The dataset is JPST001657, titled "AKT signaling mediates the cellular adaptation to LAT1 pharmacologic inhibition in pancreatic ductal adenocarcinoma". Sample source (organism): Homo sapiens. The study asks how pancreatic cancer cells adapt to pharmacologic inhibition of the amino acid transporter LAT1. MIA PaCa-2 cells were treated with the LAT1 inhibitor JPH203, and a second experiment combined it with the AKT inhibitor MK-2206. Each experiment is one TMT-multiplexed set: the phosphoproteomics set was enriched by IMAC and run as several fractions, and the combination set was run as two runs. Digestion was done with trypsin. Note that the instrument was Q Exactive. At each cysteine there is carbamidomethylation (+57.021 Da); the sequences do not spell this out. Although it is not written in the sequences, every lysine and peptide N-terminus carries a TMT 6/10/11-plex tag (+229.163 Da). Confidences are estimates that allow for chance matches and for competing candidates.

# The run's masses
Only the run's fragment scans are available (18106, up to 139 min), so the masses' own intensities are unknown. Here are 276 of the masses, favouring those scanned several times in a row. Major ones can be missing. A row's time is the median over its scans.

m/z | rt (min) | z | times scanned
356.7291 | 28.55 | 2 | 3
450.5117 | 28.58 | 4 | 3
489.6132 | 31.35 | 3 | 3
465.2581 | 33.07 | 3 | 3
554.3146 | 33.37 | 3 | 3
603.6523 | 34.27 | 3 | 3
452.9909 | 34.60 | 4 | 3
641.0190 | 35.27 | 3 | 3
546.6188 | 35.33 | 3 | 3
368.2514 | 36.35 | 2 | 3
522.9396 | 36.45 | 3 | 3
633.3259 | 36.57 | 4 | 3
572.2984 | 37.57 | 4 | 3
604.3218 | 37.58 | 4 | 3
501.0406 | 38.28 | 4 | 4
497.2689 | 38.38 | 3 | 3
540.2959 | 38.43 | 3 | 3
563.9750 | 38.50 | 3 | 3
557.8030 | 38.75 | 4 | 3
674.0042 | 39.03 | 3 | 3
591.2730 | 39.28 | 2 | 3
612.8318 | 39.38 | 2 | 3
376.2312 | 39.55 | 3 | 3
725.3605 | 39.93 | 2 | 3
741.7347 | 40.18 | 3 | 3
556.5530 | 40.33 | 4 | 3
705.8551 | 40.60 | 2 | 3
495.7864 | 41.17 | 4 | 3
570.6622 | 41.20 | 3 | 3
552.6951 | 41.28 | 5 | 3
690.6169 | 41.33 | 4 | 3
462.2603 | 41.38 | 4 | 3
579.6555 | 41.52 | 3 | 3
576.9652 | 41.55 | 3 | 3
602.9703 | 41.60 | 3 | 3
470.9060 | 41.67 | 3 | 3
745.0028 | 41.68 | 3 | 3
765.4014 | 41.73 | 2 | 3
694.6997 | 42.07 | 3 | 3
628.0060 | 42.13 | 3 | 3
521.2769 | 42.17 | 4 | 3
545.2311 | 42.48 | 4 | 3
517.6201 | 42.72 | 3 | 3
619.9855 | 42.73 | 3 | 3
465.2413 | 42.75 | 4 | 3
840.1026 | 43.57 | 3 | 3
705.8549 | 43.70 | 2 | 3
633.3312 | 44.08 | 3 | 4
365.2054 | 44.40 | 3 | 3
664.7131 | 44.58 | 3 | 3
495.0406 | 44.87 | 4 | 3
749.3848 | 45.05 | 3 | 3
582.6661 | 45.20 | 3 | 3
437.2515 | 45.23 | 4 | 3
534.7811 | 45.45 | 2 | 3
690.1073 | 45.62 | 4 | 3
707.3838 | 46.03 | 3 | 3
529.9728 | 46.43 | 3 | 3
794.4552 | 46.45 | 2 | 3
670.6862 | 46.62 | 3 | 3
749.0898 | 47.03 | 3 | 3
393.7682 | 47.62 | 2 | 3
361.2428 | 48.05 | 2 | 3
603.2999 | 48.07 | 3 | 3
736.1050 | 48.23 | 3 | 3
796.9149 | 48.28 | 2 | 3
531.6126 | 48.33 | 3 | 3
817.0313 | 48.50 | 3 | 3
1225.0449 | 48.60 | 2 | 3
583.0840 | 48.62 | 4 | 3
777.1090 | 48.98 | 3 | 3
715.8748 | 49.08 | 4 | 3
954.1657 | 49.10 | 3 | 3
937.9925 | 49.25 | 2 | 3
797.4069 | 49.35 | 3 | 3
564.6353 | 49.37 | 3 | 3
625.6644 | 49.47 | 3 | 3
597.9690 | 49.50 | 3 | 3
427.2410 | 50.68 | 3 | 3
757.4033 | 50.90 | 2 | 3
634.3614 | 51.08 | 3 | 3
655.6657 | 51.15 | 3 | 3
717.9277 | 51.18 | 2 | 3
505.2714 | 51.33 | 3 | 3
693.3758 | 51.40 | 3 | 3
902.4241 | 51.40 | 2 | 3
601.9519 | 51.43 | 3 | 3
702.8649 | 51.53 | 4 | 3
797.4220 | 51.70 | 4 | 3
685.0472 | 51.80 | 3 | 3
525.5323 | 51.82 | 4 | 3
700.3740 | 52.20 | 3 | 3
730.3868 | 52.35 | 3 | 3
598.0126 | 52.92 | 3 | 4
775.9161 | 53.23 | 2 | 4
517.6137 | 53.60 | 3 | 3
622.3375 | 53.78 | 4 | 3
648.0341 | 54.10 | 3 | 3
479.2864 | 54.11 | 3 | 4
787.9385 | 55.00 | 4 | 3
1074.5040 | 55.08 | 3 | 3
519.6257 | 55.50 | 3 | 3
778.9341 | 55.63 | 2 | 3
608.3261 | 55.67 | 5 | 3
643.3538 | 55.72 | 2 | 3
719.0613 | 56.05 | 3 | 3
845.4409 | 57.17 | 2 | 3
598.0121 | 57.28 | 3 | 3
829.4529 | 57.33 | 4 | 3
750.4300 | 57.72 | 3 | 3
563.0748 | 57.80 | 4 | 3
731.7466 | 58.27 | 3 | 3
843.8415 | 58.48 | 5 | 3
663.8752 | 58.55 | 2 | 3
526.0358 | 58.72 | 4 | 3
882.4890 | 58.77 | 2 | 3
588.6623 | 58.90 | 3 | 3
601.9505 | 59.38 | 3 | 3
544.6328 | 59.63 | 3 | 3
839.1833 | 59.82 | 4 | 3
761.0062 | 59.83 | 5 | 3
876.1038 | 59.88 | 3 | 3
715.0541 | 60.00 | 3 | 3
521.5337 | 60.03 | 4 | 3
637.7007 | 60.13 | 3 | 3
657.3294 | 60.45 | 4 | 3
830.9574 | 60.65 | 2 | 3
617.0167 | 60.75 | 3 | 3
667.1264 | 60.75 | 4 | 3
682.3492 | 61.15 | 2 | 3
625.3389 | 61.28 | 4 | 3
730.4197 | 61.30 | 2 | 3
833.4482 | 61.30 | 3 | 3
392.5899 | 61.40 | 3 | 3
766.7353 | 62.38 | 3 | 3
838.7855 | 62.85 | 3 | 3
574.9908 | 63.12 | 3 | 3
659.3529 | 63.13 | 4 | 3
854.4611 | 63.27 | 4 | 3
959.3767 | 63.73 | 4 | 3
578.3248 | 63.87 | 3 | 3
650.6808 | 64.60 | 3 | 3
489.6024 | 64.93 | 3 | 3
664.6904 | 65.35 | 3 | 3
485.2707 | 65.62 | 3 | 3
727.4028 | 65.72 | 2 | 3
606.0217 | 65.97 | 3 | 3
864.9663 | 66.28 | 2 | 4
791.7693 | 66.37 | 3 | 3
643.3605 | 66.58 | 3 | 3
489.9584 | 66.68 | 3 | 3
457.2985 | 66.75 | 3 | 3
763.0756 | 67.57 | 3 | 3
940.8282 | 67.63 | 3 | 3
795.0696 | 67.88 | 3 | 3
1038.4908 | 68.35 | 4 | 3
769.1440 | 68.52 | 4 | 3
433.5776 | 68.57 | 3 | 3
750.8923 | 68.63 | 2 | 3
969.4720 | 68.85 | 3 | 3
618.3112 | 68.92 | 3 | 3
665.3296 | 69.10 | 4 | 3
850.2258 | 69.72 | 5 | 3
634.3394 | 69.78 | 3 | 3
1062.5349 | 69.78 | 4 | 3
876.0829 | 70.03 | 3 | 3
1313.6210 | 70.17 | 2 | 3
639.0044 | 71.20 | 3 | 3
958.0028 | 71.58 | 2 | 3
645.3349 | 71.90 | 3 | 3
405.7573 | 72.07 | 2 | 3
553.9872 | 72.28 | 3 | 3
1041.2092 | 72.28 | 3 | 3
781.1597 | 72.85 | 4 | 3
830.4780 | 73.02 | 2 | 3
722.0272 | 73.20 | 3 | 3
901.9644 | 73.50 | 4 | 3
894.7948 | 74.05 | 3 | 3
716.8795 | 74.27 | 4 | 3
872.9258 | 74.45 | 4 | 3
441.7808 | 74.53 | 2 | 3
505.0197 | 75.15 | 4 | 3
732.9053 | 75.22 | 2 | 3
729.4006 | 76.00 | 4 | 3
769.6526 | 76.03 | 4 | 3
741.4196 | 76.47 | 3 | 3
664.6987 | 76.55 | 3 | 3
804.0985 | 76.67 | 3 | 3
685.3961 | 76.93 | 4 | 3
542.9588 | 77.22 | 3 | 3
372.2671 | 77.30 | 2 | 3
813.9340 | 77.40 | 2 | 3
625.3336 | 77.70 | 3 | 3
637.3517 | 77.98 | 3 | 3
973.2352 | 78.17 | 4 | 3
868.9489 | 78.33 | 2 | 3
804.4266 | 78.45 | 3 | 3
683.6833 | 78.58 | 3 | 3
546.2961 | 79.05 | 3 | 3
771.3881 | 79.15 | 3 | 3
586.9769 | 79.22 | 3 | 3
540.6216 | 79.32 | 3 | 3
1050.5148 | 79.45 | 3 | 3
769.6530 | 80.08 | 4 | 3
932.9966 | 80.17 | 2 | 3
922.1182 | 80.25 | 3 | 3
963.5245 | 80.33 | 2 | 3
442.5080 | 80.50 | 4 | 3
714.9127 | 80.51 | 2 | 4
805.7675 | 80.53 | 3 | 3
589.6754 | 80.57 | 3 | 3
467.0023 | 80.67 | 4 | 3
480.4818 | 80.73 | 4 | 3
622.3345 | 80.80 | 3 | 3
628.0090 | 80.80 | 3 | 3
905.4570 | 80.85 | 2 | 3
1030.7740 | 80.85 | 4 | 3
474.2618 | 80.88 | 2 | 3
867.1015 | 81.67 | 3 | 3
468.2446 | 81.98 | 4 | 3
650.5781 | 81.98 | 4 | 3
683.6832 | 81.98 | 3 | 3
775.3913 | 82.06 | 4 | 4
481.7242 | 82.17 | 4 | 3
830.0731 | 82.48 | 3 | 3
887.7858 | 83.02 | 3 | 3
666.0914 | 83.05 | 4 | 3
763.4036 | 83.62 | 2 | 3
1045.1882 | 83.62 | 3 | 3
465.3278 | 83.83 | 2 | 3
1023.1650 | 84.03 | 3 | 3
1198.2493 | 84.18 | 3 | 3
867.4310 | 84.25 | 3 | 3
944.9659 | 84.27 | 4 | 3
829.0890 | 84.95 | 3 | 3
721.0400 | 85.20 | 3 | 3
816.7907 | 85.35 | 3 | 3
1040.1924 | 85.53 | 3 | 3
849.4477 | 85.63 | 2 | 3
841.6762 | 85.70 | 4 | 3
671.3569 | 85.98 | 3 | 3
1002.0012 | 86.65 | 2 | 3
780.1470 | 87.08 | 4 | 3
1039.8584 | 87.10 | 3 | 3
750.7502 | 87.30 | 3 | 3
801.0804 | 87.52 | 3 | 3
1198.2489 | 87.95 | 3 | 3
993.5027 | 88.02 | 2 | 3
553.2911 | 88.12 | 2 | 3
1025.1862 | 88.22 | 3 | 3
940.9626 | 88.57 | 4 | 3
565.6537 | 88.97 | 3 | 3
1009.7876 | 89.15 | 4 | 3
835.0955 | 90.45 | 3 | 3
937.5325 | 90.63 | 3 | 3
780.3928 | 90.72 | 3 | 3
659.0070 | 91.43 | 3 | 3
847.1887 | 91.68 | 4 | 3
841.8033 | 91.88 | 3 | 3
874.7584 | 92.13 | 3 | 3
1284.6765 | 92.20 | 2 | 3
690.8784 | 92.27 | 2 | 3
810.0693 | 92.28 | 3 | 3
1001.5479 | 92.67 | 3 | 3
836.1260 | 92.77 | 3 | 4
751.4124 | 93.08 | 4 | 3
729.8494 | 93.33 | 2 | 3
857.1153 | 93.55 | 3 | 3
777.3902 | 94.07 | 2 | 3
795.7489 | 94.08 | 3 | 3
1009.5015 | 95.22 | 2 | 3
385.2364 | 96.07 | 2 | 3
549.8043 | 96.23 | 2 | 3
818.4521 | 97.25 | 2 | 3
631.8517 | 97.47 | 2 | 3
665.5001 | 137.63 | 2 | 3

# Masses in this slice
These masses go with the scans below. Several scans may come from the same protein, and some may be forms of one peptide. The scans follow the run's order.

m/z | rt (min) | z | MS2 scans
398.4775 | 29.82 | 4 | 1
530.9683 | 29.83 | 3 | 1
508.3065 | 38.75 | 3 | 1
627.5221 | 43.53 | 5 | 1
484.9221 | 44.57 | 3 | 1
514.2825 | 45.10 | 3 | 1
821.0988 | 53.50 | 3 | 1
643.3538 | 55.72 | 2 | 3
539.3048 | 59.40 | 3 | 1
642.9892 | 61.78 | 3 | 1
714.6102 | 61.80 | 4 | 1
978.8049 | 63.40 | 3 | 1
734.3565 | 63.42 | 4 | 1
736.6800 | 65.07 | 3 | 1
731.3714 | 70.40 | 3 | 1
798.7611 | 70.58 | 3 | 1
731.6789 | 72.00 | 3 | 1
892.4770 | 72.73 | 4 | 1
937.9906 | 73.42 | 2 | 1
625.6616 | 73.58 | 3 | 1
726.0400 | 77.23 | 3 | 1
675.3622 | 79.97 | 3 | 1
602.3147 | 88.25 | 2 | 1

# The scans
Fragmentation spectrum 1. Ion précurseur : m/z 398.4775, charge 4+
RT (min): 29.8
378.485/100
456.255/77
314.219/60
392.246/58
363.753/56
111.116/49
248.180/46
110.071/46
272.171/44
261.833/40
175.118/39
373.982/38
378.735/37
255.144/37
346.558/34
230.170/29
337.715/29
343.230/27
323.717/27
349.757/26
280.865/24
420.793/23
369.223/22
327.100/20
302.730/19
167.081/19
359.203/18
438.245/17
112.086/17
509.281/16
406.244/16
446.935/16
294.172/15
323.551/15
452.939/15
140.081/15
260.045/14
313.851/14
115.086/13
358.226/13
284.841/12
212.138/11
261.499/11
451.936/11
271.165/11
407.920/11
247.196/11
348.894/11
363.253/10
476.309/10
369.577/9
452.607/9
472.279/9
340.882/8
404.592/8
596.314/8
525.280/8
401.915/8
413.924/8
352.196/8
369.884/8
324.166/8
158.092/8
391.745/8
Marked peaks:
| m/z | ion |
|---|---|
| 175.12 | y1 +R |
| 272.17 | y2 +P |
| 359.20 | y3 +S |
| 456.26 | y4 +P |
| 420.79 | b3^2 +KRP |
| 280.87 | b3^3 |
| 323.55 | b4^3 +Q |
| 158.09 | y1-NH3 |
| 255.14 | y2-NH3 |
| 438.25 | y4-H2O |
| 525.28 | y5-H3PO4 |
| 363.75 | b2-NH3^2 |
| 476.31 | b4-NH3^2 |
| 373.98 | prec-H3PO4^4 |
| 112.09 | Imm-R-NH3 |
| 230.17 | cleaved tag |
ID: KRPQS[Phospho]PSPR
Assignment confidence: very high
Source protein: Protein SCAF11 (SCAF11, Q99590)

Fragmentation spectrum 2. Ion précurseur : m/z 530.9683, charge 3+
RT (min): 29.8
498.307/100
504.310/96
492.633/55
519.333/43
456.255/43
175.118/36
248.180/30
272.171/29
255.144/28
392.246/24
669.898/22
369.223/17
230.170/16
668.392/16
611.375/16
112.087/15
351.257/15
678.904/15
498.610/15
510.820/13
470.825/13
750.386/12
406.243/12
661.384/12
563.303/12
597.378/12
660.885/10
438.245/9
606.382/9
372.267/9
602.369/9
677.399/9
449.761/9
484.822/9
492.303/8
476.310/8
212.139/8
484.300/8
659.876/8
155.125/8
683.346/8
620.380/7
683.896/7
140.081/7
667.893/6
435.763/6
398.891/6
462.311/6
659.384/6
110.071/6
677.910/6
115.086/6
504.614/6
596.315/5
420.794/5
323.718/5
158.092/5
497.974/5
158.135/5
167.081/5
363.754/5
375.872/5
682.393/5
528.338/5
Same neutral mass as scan 1, at another charge and at about the same time. Recurring here: scan 1's b3^2, y1, y2 and y4.
Marked peaks:
| m/z | ion |
|---|---|
| 175.12 | y1 +R |
| 272.17 | y2 +P |
| 456.26 | y4 +PS |
| 372.27 | b2^2 +KR |
| 420.79 | b3^2 +P |
| 484.82 | b4^2 +Q |
| 158.09 | y1-NH3 |
| 255.14 | y2-NH3 |
| 438.25 | y4-H2O |
| 750.39 | y7-H3PO4 |
| 363.75 | b2-NH3^2 |
| 476.31 | b4-NH3^2 |
| 519.33 | b5-H3PO4^2 |
| 611.38 | b7-H3PO4^2 |
| 498.31 | prec-H3PO4^3 |
| 112.09 | Imm-R-NH3 |
| 230.17 | cleaved tag |
ID: KRPQS[Phospho]PSPR
Assignment confidence: high
Source protein: Protein SCAF11 (SCAF11, Q99590)

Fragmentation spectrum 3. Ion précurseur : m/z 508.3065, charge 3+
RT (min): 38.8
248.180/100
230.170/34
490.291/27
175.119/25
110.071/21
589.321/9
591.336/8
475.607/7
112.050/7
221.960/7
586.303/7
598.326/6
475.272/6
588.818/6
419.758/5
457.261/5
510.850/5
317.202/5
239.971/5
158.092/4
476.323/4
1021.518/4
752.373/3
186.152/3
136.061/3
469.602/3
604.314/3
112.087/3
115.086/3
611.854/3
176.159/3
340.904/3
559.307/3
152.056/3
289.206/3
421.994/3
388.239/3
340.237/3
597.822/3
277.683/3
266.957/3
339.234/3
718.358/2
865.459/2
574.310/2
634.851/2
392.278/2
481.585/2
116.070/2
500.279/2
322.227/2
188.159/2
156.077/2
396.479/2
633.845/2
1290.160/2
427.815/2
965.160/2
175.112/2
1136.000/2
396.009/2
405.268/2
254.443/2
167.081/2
Marked peaks: none made
ID: no confident match

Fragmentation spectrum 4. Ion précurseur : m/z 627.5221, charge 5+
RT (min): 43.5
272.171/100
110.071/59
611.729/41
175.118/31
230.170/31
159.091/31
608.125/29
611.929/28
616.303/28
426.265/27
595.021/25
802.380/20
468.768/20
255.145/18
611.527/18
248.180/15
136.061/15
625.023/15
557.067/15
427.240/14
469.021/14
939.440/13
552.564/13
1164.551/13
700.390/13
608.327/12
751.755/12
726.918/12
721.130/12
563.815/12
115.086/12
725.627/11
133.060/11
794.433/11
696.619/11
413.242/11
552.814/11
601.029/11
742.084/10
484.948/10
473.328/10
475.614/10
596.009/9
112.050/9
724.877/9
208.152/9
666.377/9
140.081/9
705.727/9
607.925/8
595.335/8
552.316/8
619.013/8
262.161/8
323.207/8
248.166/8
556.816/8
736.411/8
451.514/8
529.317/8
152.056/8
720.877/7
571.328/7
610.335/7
Marked peaks:
| m/z | ion |
|---|---|
| 175.12 | y1 +R |
| 272.17 | y2 +P |
| 616.30 | y5 +SQE |
| 802.38 | y6 +W |
| 939.44 | y7 +H |
| 1164.55 | y9 +PQ |
| 427.24 | b6^2 |
| 726.92 | b11^2 |
| 484.95 | b11^3 |
| 255.15 | y2-NH3 |
| 426.27 | b2-NH3 |
| 262.16 | b3-NH3^2 |
| 607.93 | prec-H3PO4^5 |
| 110.07 | Imm-H |
| 159.09 | Imm-W |
| 230.17 | cleaved tag |
| 608.13 | prec-H3PO4^5 iso1 |
| 608.33 | prec-H3PO4^5 iso2 |
ID: RGPPSEAGGGKPPRS[Phospho]PQHWSQEPR
Assignment confidence: high
Source protein: Pleckstrin homology domain-containing family A member 4 (PLEKHA4, Q9H4M7)

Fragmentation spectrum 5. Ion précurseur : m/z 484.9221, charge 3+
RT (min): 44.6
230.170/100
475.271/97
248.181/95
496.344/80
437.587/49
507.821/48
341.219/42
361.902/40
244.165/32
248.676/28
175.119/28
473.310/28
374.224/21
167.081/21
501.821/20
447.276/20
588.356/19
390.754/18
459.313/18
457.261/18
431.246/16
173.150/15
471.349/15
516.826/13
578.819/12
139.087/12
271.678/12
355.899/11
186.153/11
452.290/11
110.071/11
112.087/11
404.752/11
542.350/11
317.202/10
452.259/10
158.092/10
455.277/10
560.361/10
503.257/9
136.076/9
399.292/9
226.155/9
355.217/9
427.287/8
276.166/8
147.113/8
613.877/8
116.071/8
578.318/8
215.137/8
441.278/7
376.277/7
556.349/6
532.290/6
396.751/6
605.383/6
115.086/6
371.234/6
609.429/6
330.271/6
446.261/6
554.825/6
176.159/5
Marked peaks: none made
ID: no reliable match

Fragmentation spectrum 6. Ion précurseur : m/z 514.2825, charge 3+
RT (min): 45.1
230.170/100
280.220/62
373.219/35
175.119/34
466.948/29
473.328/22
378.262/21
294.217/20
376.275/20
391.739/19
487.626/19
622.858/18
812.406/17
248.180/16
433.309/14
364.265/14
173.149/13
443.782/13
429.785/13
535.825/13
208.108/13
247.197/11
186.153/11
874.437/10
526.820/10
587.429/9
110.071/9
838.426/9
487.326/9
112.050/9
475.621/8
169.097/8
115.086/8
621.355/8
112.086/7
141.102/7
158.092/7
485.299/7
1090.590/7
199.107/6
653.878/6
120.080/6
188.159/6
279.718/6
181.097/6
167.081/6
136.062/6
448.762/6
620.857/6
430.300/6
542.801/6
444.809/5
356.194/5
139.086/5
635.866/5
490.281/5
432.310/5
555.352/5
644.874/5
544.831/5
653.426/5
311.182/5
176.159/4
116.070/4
Marked peaks:
| m/z | ion |
|---|---|
| 175.12 | y1 +R |
| 373.22 | y3 +PT |
| 587.43 | b1 +K |
| 294.22 | b1^2 |
| 378.26 | b3^2 +PA |
| 443.78 | b4^2 +M |
| 158.09 | y1-NH3 |
| 356.19 | y3-NH3 |
| 485.30 | b5-H3PO4^2 |
| 535.83 | b6-H3PO4^2 |
| 112.09 | Imm-R-NH3 |
| 230.17 | cleaved tag |
ID: KPAMT[Phospho]TPTR
Assignment confidence: low
Not ruled out: KPAMTT[Phospho]PTR - low
Localization is not certain.
Source protein: Protein SCAF11 (SCAF11, Q99590)

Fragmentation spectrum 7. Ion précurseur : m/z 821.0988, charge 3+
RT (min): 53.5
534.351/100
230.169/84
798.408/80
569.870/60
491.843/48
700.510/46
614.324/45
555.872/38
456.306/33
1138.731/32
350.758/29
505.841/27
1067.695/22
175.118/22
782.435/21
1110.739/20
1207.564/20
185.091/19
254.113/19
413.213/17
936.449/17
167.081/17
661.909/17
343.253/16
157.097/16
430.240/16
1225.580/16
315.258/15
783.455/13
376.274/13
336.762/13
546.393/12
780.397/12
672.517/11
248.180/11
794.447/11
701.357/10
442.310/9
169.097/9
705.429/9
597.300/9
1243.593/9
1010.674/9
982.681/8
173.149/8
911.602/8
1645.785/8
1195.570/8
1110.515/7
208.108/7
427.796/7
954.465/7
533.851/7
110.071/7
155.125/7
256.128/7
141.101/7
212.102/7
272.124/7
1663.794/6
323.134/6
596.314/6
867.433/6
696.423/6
Marked peaks:
| m/z | ion |
|---|---|
| 175.12 | y1 +R |
| 430.24 | y4 +PSA |
| 614.32 | y6 +PS |
| 701.36 | y7 +S |
| 798.41 | y8 +P |
| 343.25 | b1 +L |
| 700.51 | b2 +K |
| 350.76 | b2^2 |
| 427.80 | b4^2 +PG |
| 911.60 | b5 +G |
| 456.31 | b5^2 |
| 1010.67 | b6 +V |
| 505.84 | b6^2 |
| 1067.70 | b7 +G |
| 534.35 | b7^2 |
| 1138.73 | b8 +A |
| 569.87 | b8^2 |
| 661.91 | b10^2 +PS |
| 705.43 | b11^2 +S |
| 413.21 | y4-NH3 |
| 596.31 | y6-H2O |
| 597.30 | y6-NH3 |
| 780.40 | y8-H2O |
| 867.43 | y9-H3PO4 |
| 954.47 | y10-H3PO4 |
| 1225.58 | y13-H3PO4 |
| 1663.79 | y19-H3PO4 |
| 696.42 | b11-H2O^2 |
| 783.46 | b13-H3PO4^2 |
| 315.26 | a1 |
| 672.52 | a2 |
| 982.68 | a6 |
| 1110.74 | a8 |
| 141.10 | int AP-CO |
| 157.10 | int GV |
| 167.08 | int PS-H2O |
| 169.10 | int AP |
| 185.09 | int PS |
| 212.10 | int PGG |
| 254.11 | int PSS-H2O |
| 256.13 | int APS |
| 272.12 | int PSS |
| 230.17 | cleaved tag |
ID: LKPGGVGAPSSSS[Phospho]PSPSPSAR
Assignment confidence: high
Source protein: Symplekin (SYMPK, Q92797)

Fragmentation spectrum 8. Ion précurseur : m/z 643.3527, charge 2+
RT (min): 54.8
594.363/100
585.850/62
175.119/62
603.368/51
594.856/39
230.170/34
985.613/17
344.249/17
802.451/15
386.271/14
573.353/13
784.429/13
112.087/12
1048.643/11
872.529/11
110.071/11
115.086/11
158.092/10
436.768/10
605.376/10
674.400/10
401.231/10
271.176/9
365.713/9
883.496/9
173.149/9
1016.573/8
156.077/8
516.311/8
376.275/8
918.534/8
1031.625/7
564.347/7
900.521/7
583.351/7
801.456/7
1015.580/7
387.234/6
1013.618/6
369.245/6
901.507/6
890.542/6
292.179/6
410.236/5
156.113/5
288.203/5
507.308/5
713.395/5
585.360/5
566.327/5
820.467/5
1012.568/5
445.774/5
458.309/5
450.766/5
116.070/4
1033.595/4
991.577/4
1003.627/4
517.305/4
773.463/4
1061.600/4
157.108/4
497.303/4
Marked peaks:
| m/z | ion |
|---|---|
| 175.12 | y1 +R |
| 288.20 | y2 +L |
| 458.31 | y4 +AV |
| 605.38 | y5 +F |
| 386.27 | b1 +R |
| 157.11 | y1-H2O |
| 158.09 | y1-NH3 |
| 271.18 | y2-NH3 |
| 674.40 | y6-H3PO4 |
| 802.45 | y7-H3PO4 |
| 497.30 | b2-NH3 |
| 583.35 | b3-H3PO4 |
| 365.71 | b4-H3PO4^2 |
| 801.46 | b5-H3PO4 |
| 401.23 | b5-H3PO4^2 |
| 900.52 | b6-H3PO4 |
| 450.77 | b6-H3PO4^2 |
| 507.31 | b7-H3PO4^2 |
| 594.36 | prec-H3PO4^2 |
| 112.09 | Imm-R-NH3 |
| 230.17 | cleaved tag |
ID: RQS[Phospho]FAVLR
Assignment confidence: very high
Source protein: Protein phosphatase Slingshot homolog 3 (SSH3, Q8TE77)

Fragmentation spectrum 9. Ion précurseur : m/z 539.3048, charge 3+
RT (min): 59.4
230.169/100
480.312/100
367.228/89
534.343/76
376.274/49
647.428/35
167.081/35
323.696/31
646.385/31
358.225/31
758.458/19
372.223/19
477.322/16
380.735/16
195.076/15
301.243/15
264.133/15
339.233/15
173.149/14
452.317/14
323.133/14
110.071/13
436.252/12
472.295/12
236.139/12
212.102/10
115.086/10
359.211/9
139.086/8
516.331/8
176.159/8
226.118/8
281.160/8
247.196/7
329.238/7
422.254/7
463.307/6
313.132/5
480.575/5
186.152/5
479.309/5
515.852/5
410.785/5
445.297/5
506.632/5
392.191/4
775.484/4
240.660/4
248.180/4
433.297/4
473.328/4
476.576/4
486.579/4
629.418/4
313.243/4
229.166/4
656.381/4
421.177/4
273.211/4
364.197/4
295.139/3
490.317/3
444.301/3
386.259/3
Marked peaks:
| m/z | ion |
|---|---|
| 376.27 | y1 +K |
| 477.32 | y2 +T |
| 534.34 | y3 +G |
| 647.43 | y4 +L |
| 775.48 | y5 +Q |
| 367.23 | b1 +H |
| 480.31 | b2 +L |
| 240.66 | b2^2 |
| 516.33 | y3-H2O |
| 629.42 | y4-H2O |
| 758.46 | y5-NH3 |
| 646.39 | b4-H3PO4 |
| 323.70 | b4-H3PO4^2 |
| 372.22 | b5-H3PO4^2 |
| 436.25 | b6-H3PO4^2 |
| 339.23 | a1 |
| 452.32 | a2 |
| 226.12 | int PQ |
| 110.07 | Imm-H |
| 230.17 | cleaved tag |
ID: HLPS[Phospho]PQLGTK
Assignment confidence: very high
Source protein: Pleckstrin homology domain-containing family A member 4 (PLEKHA4, Q9H4M7)

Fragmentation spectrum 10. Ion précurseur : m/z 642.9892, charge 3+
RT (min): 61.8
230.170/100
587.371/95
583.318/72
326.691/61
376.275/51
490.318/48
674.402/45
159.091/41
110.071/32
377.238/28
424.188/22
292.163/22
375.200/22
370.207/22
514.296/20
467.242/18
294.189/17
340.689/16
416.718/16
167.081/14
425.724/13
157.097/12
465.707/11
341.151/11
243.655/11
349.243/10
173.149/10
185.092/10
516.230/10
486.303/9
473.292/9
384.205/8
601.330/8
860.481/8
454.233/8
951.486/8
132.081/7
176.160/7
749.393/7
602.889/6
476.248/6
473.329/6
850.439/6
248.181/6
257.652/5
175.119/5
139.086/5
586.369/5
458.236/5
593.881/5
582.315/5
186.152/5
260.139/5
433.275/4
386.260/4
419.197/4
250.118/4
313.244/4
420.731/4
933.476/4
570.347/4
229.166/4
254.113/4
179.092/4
Marked peaks:
| m/z | ion |
|---|---|
| 376.28 | y1 +K |
| 490.32 | y2 +N |
| 587.37 | y3 +P |
| 294.19 | y3^2 |
| 674.40 | y4 +S |
| 860.48 | y5 +W |
| 377.24 | b1 +F |
| 514.30 | b2 +H |
| 257.65 | b2^2 |
| 341.15 | b3^2 +S[Phospho] |
| 473.29 | y2-NH3 |
| 570.35 | y3-NH3 |
| 583.32 | b3-H3PO4 |
| 292.16 | b3-H3PO4^2 |
| 340.69 | b4-H3PO4^2 |
| 384.21 | b5-H3PO4^2 |
| 424.19 | b5-H2O^2 |
| 349.24 | a1 |
| 486.30 | a2 |
| 157.10 | int PS-CO |
| 167.08 | int PS-H2O |
| 185.09 | int PS |
| 110.07 | Imm-H |
| 159.09 | Imm-W |
| 230.17 | cleaved tag |
ID: FHS[Phospho]PSTTWSPNK
Assignment confidence: very high
Source protein: Protein SCAF11 (SCAF11, Q99590)

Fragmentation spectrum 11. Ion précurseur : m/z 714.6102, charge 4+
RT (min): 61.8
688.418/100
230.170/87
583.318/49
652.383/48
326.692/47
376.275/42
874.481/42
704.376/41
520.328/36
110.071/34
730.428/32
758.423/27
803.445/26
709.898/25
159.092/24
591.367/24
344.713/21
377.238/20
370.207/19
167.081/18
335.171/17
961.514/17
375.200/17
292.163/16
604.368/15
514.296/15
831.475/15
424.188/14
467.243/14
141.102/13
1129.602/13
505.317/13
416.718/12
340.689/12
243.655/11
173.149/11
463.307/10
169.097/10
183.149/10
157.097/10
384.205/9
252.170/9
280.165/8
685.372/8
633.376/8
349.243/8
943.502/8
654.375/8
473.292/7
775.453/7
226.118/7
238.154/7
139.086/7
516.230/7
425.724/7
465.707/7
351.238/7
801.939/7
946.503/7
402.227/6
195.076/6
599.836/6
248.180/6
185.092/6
Against scan 10, this peptide measures about 928.47 Da heavier. Recurring here: that scan's b1, b2 and y1. Shifted by that mass, divided by the ion's charge: that scan's y3^2 to 758.42 (y9^2 here).
Marked peaks:
| m/z | ion |
|---|---|
| 376.28 | y1 +K |
| 505.32 | y2 +E |
| 633.38 | y3 +Q |
| 730.43 | y4 +P |
| 831.48 | y5 +T |
| 946.50 | y6 +D |
| 652.38 | y7^2 +K |
| 709.90 | y8^2 +N[Deamidated] |
| 758.42 | y9^2 +P |
| 801.94 | y10^2 +S |
| 377.24 | b1 +F |
| 514.30 | b2 +H |
| 583.32 | b3-H3PO4 |
| 292.16 | b3-H3PO4^2 |
| 340.69 | b4-H3PO4^2 |
| 384.21 | b5-H3PO4^2 |
| 424.19 | b5-H2O^2 |
| 349.24 | a1 |
| 685.37 | int PN[Deamidated]KD |
| 110.07 | Imm-H |
| 159.09 | Imm-W |
| 230.17 | cleaved tag |
ID: FHS[Phospho]PSTTWSPN[Deamidated]KDTPQEK
Assignment confidence: high
Source protein: Protein SCAF11 (SCAF11, Q99590)

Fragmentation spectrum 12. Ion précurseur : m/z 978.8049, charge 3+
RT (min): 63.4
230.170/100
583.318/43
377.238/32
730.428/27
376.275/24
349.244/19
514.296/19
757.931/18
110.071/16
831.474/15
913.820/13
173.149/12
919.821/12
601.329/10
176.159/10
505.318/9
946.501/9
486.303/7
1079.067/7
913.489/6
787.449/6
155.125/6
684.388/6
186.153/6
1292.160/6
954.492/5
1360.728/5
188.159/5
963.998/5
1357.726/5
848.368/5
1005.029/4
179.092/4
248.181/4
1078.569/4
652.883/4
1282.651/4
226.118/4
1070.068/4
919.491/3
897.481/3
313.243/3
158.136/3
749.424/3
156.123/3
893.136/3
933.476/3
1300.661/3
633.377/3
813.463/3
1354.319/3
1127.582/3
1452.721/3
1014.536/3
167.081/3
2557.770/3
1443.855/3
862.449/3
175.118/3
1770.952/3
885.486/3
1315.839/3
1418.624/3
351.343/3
Marked peaks:
| m/z | ion |
|---|---|
| 376.28 | y1 +K |
| 505.32 | y2 +E |
| 633.38 | y3 +Q |
| 730.43 | y4 +P |
| 831.47 | y5 +T |
| 946.50 | y6 +D |
| 757.93 | y9^2 +PNK |
| 377.24 | b1 +F |
| 514.30 | b2 +H |
| 813.46 | y5-H2O |
| 749.42 | y9-NH3^2 |
| 885.49 | y11-H3PO4^2 |
| 1078.57 | y15-H3PO4^2 |
| 583.32 | b3-H3PO4 |
| 349.24 | a1 |
| 486.30 | a2 |
| 226.12 | int PQ |
| 684.39 | int PNKD |
| 110.07 | Imm-H |
| 230.17 | cleaved tag |
| 1079.07 | y15-H3PO4^2 iso1 |
ID: FHS[Phospho]PSTTWS[Phospho]PNKDTPQEK
Assignment confidence: low
Not ruled out: FHSPS[Phospho]TTWS[Phospho]PNKDTPQEK - very low; FHSPSTT[Phospho]WS[Phospho]PNKDTPQEK - very low; FHSPST[Phospho]TWS[Phospho]PNKDTPQEK - very low
Localization is not certain.
Source protein: Protein SCAF11 (SCAF11, Q99590)

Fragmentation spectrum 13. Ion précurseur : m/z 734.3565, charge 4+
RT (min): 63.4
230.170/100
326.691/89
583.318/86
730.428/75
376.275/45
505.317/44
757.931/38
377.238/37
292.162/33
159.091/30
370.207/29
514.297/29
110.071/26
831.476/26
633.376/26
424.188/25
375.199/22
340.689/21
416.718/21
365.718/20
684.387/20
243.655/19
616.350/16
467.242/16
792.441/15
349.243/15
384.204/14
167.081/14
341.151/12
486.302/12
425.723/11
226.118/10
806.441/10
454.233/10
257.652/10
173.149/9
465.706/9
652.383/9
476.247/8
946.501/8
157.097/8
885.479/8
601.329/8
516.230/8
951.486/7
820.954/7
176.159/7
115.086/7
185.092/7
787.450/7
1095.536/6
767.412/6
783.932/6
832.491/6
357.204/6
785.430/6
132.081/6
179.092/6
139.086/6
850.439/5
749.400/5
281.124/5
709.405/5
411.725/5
Relative to scan 11, this peptide measures about 78.99 Da heavier. The peaks in common include that scan's b2, y1, y2, y3, y4, y5, y6 and y7^2.
Marked peaks:
| m/z | ion |
|---|---|
| 376.28 | y1 +K |
| 505.32 | y2 +E |
| 633.38 | y3 +Q |
| 730.43 | y4 +P |
| 365.72 | y4^2 |
| 831.48 | y5 +T |
| 946.50 | y6 +D |
| 652.38 | y7^2 +K |
| 709.41 | y8^2 +N |
| 757.93 | y9^2 +P |
| 377.24 | b1 +F |
| 514.30 | b2 +H |
| 257.65 | b2^2 |
| 341.15 | b3^2 +S[Phospho] |
| 616.35 | y3-NH3 |
| 357.20 | y4-NH3^2 |
| 792.44 | y10-H3PO4^2 |
| 885.48 | y11-H3PO4^2 |
| 583.32 | b3-H3PO4 |
| 292.16 | b3-H3PO4^2 |
| 340.69 | b4-H3PO4^2 |
| 384.20 | b5-H3PO4^2 |
| 424.19 | b5-H2O^2 |
| 349.24 | a1 |
| 486.30 | a2 |
| 157.10 | int PS-CO |
| 167.08 | int PS-H2O |
| 185.09 | int PS |
| 226.12 | int PQ |
| 684.39 | int PNKD |
| 785.43 | int PNKDT |
| 110.07 | Imm-H |
| 159.09 | Imm-W |
| 230.17 | cleaved tag |
ID: FHS[Phospho]PSTTWS[Phospho]PNKDTPQEK
Assignment confidence: high
Source protein: Protein SCAF11 (SCAF11, Q99590)

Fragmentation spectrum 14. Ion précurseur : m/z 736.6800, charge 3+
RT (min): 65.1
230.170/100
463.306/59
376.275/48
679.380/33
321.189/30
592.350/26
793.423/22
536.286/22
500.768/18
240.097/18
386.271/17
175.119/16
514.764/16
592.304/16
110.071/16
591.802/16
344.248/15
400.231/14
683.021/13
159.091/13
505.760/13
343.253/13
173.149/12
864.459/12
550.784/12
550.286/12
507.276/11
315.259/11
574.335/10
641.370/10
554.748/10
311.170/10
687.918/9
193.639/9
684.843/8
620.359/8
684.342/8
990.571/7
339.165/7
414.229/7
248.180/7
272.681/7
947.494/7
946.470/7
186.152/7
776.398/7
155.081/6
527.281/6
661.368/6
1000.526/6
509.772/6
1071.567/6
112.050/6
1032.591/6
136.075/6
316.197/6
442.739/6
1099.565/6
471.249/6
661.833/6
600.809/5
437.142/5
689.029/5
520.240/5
Marked peaks:
| m/z | ion |
|---|---|
| 376.28 | y1 +K |
| 463.31 | y2 +S |
| 592.35 | y3 +E |
| 679.38 | y4 +S |
| 793.42 | y5 +N |
| 864.46 | y6 +A |
| 386.27 | b1 +R |
| 193.64 | b1^2 |
| 520.24 | b6^2 |
| 574.34 | y3-H2O |
| 661.37 | y4-H2O |
| 776.40 | y5-NH3 |
| 947.49 | y7-CH4SO |
| 641.37 | b3-H3PO4 |
| 321.19 | b3-H3PO4^2 |
| 414.23 | b4-H3PO4^2 |
| 442.74 | b5-H3PO4^2 |
| 471.25 | b6-H3PO4^2 |
| 514.76 | b7-H3PO4^2 |
| 554.75 | b7-H2O^2 |
| 1099.57 | b8-H3PO4 |
| 550.29 | b8-H3PO4^2 |
| 159.09 | Imm-W |
| 230.17 | cleaved tag |
| 550.78 | b8-H3PO4^2 iso1 |
ID: RWS[Phospho]WGGSAM[Oxidation]ANSESK
Assignment confidence: very high
Source protein: MAP7 domain-containing protein 3 (MAP7D3, Q8IWC1)

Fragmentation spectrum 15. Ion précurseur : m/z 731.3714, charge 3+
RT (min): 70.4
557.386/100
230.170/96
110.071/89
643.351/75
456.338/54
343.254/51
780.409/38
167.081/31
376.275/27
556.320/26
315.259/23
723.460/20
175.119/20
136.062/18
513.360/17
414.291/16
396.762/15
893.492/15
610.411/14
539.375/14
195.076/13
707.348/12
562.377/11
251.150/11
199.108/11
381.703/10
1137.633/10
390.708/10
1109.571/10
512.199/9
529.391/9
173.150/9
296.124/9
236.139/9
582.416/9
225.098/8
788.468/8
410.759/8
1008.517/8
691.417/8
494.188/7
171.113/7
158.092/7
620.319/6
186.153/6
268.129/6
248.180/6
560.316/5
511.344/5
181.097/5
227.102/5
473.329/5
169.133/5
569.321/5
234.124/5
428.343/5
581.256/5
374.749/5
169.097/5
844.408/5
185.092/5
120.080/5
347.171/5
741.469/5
Marked peaks:
| m/z | ion |
|---|---|
| 175.12 | y1 +R |
| 620.32 | y5 |
| 707.35 | y6 +S |
| 844.41 | y7 +H |
| 343.25 | b1 +L |
| 456.34 | b2 +L |
| 557.39 | b3 +T |
| 741.47 | b5 +PS |
| 158.09 | y1-NH3 |
| 556.32 | y5-CH4SO |
| 643.35 | y6-CH4SO |
| 780.41 | y7-CH4SO |
| 893.49 | y8-CH4SO |
| 1008.52 | y9-CH4SO |
| 539.38 | b3-H2O |
| 723.46 | b5-H2O |
| 1137.63 | b9-H3PO4 |
| 315.26 | a1 |
| 428.34 | a2 |
| 529.39 | a3 |
| 110.07 | Imm-H |
| 230.17 | cleaved tag |
ID: LLTPSPTT[Phospho]DLHSGLQM[Oxidation]R
Assignment confidence: low
Not ruled out: LLTPS[Phospho]PTTDLHSGLQM[Oxidation]R - very low; LLTPSPT[Phospho]TDLHSGLQM[Oxidation]R - very low
Localization is not certain.
Source protein: Pleckstrin homology domain-containing family A member 4 (PLEKHA4, Q9H4M7)

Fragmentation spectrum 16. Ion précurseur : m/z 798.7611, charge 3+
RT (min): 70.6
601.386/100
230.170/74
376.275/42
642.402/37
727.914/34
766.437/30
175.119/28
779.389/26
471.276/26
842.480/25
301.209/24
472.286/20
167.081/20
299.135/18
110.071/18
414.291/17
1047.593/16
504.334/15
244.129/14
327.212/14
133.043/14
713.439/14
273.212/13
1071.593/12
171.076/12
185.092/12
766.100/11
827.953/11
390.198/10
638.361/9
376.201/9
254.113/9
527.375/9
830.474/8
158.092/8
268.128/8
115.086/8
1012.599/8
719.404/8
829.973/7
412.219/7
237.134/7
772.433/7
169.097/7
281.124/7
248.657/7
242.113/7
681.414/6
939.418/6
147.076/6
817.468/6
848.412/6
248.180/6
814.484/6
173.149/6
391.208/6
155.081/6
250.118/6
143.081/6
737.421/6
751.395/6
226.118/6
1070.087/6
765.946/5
Marked peaks:
| m/z | ion |
|---|---|
| 175.12 | y1 +R |
| 472.29 | y4 +PSI |
| 301.21 | b1 +A |
| 414.29 | b2 +I |
| 527.38 | b3 +L |
| 642.40 | b4 +D |
| 713.44 | b5 +A |
| 842.48 | b6 +E |
| 765.95 | b13^2 |
| 829.97 | b14^2 +Q |
| 158.09 | y1-NH3 |
| 638.36 | y6-H3PO4 |
| 1047.59 | y10-H3PO4 |
| 727.91 | y14-H3PO4^2 |
| 827.95 | y16-H3PO4^2 |
| 273.21 | a1 |
| 814.48 | a6 |
| 766.10 | prec-H3PO4^3 |
| 230.17 | cleaved tag |
| 830.47 | b14^2 iso1 |
ID: AILDAEPGPRPALQPS[Phospho]PSIR
Assignment confidence: very high
Source protein: TBC1 domain family member 10A (TBC1D10A, Q9BXI6)

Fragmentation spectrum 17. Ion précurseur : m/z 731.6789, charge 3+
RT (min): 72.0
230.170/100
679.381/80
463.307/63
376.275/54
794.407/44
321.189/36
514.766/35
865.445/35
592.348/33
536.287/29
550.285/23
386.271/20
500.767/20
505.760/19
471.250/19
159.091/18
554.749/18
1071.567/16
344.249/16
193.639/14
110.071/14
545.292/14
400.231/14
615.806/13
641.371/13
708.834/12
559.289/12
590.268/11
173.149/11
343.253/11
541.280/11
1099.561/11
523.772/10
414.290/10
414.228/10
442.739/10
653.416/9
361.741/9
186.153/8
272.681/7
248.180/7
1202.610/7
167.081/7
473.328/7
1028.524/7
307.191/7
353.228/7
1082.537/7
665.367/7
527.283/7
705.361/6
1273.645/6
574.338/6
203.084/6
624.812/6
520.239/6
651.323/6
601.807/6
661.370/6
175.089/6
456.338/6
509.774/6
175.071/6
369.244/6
Marked peaks:
| m/z | ion |
|---|---|
| 376.28 | y1 +K |
| 463.31 | y2 +S |
| 592.35 | y3 +E |
| 679.38 | y4 +S |
| 386.27 | b1 +R |
| 193.64 | b1^2 |
| 520.24 | b6^2 |
| 574.34 | y3-H2O |
| 661.37 | y4-H2O |
| 641.37 | b3-H3PO4 |
| 321.19 | b3-H3PO4^2 |
| 414.23 | b4-H3PO4^2 |
| 442.74 | b5-H3PO4^2 |
| 471.25 | b6-H3PO4^2 |
| 1028.52 | b7-H3PO4 |
| 514.77 | b7-H3PO4^2 |
| 554.75 | b7-H2O^2 |
| 1099.56 | b8-H3PO4 |
| 550.29 | b8-H3PO4^2 |
| 590.27 | b8-H2O^2 |
| 615.81 | b9-H3PO4^2 |
| 651.32 | b10-H3PO4^2 |
| 175.09 | int AM-CO |
| 203.08 | int AM |
| 159.09 | Imm-W |
| 230.17 | cleaved tag |
ID: RWS[Phospho]WGGSAMANSESK via the M+1 peak
Assignment confidence: very high
Source protein: MAP7 domain-containing protein 3 (MAP7D3, Q8IWC1)

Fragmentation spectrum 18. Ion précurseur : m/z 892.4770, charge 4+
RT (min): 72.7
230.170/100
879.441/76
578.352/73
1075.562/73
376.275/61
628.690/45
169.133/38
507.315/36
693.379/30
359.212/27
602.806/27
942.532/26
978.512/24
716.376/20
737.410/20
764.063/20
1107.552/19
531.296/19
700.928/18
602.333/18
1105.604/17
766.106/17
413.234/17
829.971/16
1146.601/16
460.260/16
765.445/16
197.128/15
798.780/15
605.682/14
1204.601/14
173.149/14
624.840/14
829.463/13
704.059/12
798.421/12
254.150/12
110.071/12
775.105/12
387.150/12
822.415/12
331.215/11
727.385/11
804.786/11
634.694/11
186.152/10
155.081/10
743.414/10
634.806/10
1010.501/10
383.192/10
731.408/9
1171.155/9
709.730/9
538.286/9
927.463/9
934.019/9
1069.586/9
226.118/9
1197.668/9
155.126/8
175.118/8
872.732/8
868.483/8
Marked peaks:
| m/z | ion |
|---|---|
| 376.28 | y1 +K |
| 507.32 | y2 +M |
| 578.35 | y3 +A |
| 693.38 | y4 +D |
| 822.42 | y5 +E |
| 879.44 | y6 +G |
| 978.51 | y7 +V |
| 1075.56 | y8 +P |
| 538.29 | y8^2 |
| 1146.60 | y9 +A |
| 359.21 | b1 +E |
| 460.26 | b2 +T |
| 531.30 | b3 +A |
| 602.33 | b4 +A |
| 716.38 | b6 +GG |
| 829.46 | b7 +L |
| 700.93 | b10^2 +TLK |
| 765.45 | b11^2 +E |
| 829.97 | b12^2 +E |
| 605.68 | b13^3 +R |
| 942.53 | b14-H3PO4^2 |
| 1105.60 | b17-H3PO4^2 |
| 1197.67 | b19-H3PO4^2 |
| 331.22 | a1 |
| 169.13 | int PV-CO |
| 197.13 | int PV |
| 226.12 | int PQ |
| 254.15 | int PVG |
| 383.19 | int PVGE |
| 230.17 | cleaved tag |
ID: ETAAGGLTLKEERS[Phospho]PQTLAPVGEDAMK
Assignment confidence: high
Source protein: Symplekin (SYMPK, Q92797)

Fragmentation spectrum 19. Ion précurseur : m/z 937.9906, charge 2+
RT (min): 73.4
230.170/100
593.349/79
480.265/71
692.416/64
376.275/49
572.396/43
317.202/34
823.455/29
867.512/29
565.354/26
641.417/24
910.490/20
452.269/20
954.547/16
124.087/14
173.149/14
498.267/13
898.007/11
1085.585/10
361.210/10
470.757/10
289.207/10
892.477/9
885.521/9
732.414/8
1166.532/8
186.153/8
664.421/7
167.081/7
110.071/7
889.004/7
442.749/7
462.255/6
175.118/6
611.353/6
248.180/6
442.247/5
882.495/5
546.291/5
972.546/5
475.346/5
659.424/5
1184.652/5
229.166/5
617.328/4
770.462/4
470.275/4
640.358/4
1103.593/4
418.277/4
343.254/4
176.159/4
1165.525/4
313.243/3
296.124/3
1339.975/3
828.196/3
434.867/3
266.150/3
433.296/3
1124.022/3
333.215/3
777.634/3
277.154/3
Marked peaks:
| m/z | ion |
|---|---|
| 376.28 | y1 +K |
| 475.35 | y2 +V |
| 572.40 | y3 +P |
| 317.20 | b1 +S |
| 480.27 | b2 +Y |
| 593.35 | b3 +I |
| 692.42 | b4 +V |
| 823.46 | b5 +M |
| 910.49 | b6 +S |
| 641.42 | y4-H3PO4 |
| 770.46 | y5-H3PO4 |
| 867.51 | y6-H3PO4 |
| 954.55 | y7-H3PO4 |
| 1085.59 | y8-H3PO4 |
| 1166.53 | y8-NH3 |
| 1184.65 | y9-H3PO4 |
| 462.26 | b2-H2O |
| 892.48 | b6-H2O |
| 289.21 | a1 |
| 452.27 | a2 |
| 565.35 | a3 |
| 664.42 | a4 |
| 882.50 | a6 |
| 889.00 | prec-H3PO4^2 |
| 277.15 | int YI |
| 230.17 | cleaved tag |
ID: SYIVMSPES[Phospho]PVK
Assignment confidence: high
Not ruled out: SYIVMS[Phospho]PESPVK - very low
Localization is not certain.
Source protein: Zinc finger and BTB domain-containing protein 44 (ZBTB44, Q8NCP5)

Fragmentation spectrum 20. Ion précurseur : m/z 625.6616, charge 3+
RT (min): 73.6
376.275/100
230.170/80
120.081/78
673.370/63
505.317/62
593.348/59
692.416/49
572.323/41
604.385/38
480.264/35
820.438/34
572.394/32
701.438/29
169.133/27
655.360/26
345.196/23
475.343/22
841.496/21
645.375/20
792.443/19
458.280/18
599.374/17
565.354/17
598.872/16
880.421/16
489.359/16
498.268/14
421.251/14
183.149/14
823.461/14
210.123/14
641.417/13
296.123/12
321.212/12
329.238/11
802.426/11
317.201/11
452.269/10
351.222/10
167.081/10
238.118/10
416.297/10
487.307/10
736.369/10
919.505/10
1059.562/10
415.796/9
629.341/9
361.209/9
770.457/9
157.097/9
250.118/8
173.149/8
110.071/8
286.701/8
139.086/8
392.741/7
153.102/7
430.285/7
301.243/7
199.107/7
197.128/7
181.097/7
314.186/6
Same neutral mass as scan 19, at another charge and at about the same time. Shared peaks include scan 19's b1, b2, b3, b4, b5, y1, y2 and y3.
Marked peaks:
| m/z | ion |
|---|---|
| 376.28 | y1 +K |
| 475.34 | y2 +V |
| 572.39 | y3 +P |
| 286.70 | y3^2 |
| 317.20 | b1 +S |
| 480.26 | b2 +Y |
| 593.35 | b3 +I |
| 692.42 | b4 +V |
| 823.46 | b5 +M |
| 641.42 | y4-H3PO4 |
| 321.21 | y4-H3PO4^2 |
| 770.46 | y5-H3PO4 |
| 452.27 | a2 |
| 565.35 | a3 |
| 230.17 | cleaved tag |
ID: SYIVMSPES[Phospho]PVK
Assignment confidence: high
Source protein: Zinc finger and BTB domain-containing protein 44 (ZBTB44, Q8NCP5)

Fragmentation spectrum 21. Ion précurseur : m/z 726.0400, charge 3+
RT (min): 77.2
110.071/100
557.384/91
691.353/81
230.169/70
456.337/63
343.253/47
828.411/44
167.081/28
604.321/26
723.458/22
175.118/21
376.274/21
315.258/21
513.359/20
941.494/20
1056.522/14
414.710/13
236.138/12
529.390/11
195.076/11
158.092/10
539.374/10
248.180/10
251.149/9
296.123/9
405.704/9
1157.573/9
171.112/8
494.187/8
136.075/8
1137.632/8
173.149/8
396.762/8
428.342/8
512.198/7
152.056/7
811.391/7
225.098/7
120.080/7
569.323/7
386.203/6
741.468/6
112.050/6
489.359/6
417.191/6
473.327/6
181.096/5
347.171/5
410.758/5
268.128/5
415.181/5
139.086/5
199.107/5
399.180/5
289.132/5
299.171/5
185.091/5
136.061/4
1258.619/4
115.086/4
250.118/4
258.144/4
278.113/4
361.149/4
Marked peaks:
| m/z | ion |
|---|---|
| 175.12 | y1 +R |
| 604.32 | y5 |
| 691.35 | y6 +S |
| 828.41 | y7 +H |
| 414.71 | y7^2 |
| 941.49 | y8 +L |
| 1056.52 | y9 +D |
| 1157.57 | y10 +T |
| 1258.62 | y11 +T |
| 343.25 | b1 +L |
| 456.34 | b2 +L |
| 557.38 | b3 +T |
| 158.09 | y1-NH3 |
| 289.13 | y2-NH3 |
| 417.19 | y3-NH3 |
| 811.39 | y7-NH3 |
| 405.70 | y7-H2O^2 |
| 539.37 | b3-H2O |
| 723.46 | b5-H3PO4 |
| 1137.63 | b9-H3PO4 |
| 315.26 | a1 |
| 428.34 | a2 |
| 529.39 | a3 |
| 171.11 | int GL |
| 181.10 | int TP-H2O |
| 199.11 | int TP |
| 225.10 | int HS |
| 251.15 | int LH |
| 258.14 | int SGL |
| 299.17 | int GLQ |
| 386.20 | int SGLQ |
| 415.18 | int PTTD |
| 110.07 | Imm-H |
| 230.17 | cleaved tag |
ID: LLTPS[Phospho]PTTDLHSGLQMR
Assignment confidence: high
Not ruled out: LLTPSPT[Phospho]TDLHSGLQMR - very low
Localization is not certain.
Source protein: Pleckstrin homology domain-containing family A member 4 (PLEKHA4, Q9H4M7)

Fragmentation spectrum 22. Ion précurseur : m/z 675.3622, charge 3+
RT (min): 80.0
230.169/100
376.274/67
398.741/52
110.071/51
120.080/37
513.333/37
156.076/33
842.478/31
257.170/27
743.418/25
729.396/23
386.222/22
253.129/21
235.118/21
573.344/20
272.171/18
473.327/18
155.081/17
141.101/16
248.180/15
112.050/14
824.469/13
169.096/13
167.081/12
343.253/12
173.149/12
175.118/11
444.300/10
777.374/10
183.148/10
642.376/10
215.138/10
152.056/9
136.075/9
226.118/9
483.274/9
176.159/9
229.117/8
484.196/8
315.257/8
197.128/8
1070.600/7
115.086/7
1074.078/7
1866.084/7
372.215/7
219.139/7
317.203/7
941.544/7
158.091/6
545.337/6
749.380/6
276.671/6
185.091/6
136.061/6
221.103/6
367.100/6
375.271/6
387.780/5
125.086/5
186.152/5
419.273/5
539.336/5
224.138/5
Marked peaks:
| m/z | ion |
|---|---|
| 376.27 | y1 +K |
| 513.33 | y2 +H |
| 257.17 | y2^2 |
| 642.38 | y3 +E |
| 743.42 | y4 +T |
| 372.22 | y4^2 |
| 343.25 | b1 +I |
| 444.30 | b2 +T |
| 573.34 | b3 +E |
| 729.40 | b5-H3PO4 |
| 842.48 | b6-H3PO4 |
| 941.54 | b7-H3PO4 |
| 315.26 | a1 |
| 110.07 | Imm-H |
| 230.17 | cleaved tag |
ID: ITESS[Phospho]LVEITEHK
Assignment confidence: low
Not ruled out: ITES[Phospho]SLVEITEHK - low
Localization is not certain.
Source protein: Protein SCAF11 (SCAF11, Q99590)

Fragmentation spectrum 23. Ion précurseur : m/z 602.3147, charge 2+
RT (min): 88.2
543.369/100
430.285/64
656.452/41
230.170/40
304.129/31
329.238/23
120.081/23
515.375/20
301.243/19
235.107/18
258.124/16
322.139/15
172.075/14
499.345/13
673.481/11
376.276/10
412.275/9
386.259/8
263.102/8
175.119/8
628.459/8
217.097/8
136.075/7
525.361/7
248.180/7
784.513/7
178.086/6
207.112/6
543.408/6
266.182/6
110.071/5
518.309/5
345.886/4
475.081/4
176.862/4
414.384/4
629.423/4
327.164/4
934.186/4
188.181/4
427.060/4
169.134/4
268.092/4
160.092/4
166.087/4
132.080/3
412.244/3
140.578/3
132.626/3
Marked peaks:
| m/z | ion |
|---|---|
| 166.09 | y1 +F |
| 329.24 | b1 +V |
| 430.29 | b2 +T |
| 543.37 | b3 +L |
| 656.45 | b4 +L |
| 784.51 | b5 +Q |
| 235.11 | y2-H3PO4 |
| 322.14 | y3-H3PO4 |
| 412.28 | b2-H2O |
| 525.36 | b3-H2O |
| 301.24 | a1 |
| 515.38 | a3 |
| 628.46 | a4 |
| 120.08 | Imm-F |
| 230.17 | cleaved tag |
ID: VTLLQSS[Phospho]F
Assignment confidence: moderate
Not ruled out: VTLLQS[Phospho]SF - very low
Localization is not certain.
Source protein: Pleckstrin homology domain-containing family A member 4 (PLEKHA4, Q9H4M7)

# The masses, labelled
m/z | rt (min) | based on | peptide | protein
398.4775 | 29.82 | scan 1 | KRPQS[Phospho]PSPR | SCAF11
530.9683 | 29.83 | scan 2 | KRPQS[Phospho]PSPR | SCAF11
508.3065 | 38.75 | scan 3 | unknown | -
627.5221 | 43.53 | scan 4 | RGPPSEAGGGKPPRS[Phospho]PQHWSQEPR | PLEKHA4
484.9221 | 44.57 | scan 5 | unknown | -
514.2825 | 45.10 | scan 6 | KPAMT[Phospho]TPTR (site uncertain) | SCAF11
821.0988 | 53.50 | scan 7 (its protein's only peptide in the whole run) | LKPGGVGAPSSSS[Phospho]PSPSPSAR | SYMPK (rests on one peptide)
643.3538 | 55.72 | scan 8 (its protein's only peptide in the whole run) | RQS[Phospho]FAVLR | SSH3 (rests on one peptide)
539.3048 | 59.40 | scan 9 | HLPS[Phospho]PQLGTK | PLEKHA4
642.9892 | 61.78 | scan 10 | FHS[Phospho]PSTTWSPNK | SCAF11
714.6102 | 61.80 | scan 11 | FHS[Phospho]PSTTWSPN[Deamidated]KDTPQEK | SCAF11
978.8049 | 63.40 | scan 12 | FHS[Phospho]PSTTWS[Phospho]PNKDTPQEK (site uncertain) | SCAF11
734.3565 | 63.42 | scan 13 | FHS[Phospho]PSTTWS[Phospho]PNKDTPQEK | SCAF11
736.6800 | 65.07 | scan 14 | RWS[Phospho]WGGSAM[Oxidation]ANSESK | MAP7D3
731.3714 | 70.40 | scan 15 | LLTPSPTT[Phospho]DLHSGLQM[Oxidation]R (site uncertain) | PLEKHA4
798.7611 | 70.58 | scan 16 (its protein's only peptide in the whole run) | AILDAEPGPRPALQPS[Phospho]PSIR | TBC1D10A (rests on one peptide)
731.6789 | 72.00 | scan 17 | RWS[Phospho]WGGSAMANSESK via the M+1 peak | MAP7D3
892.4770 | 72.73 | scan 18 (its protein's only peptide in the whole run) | ETAAGGLTLKEERS[Phospho]PQTLAPVGEDAMK | SYMPK (rests on one peptide)
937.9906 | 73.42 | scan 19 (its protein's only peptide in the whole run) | SYIVMSPES[Phospho]PVK (site uncertain) | ZBTB44 (rests on one peptide)
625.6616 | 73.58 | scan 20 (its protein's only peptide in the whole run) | SYIVMSPES[Phospho]PVK | ZBTB44 (rests on one peptide)
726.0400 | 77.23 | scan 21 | LLTPS[Phospho]PTTDLHSGLQMR (site uncertain) | PLEKHA4
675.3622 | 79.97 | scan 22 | ITESS[Phospho]LVEITEHK (site uncertain) | SCAF11
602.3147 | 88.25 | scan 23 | VTLLQSS[Phospho]F (site uncertain) | PLEKHA4

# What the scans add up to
- Scans 1, 2, 6, 10, 11, 12, 13 and 22: 5 peptides of Protein SCAF11 (SCAF11, Q99590). These scans cover residues 313-321, 584-596 and 794-820 of its 1463 residues.
- Scans 4, 9, 15, 21 and 23: 4 peptides of Pleckstrin homology domain-containing family A member 4 (PLEKHA4, Q9H4M7). These scans cover residues 209-225, 299-322, 572-581 and 772-779 of its 779 residues.
- Scans 7 and 18: 2 peptides of Symplekin (SYMPK, Q92797). These scans cover residues 1159-1179 and 1230-1256 of its 1274 residues.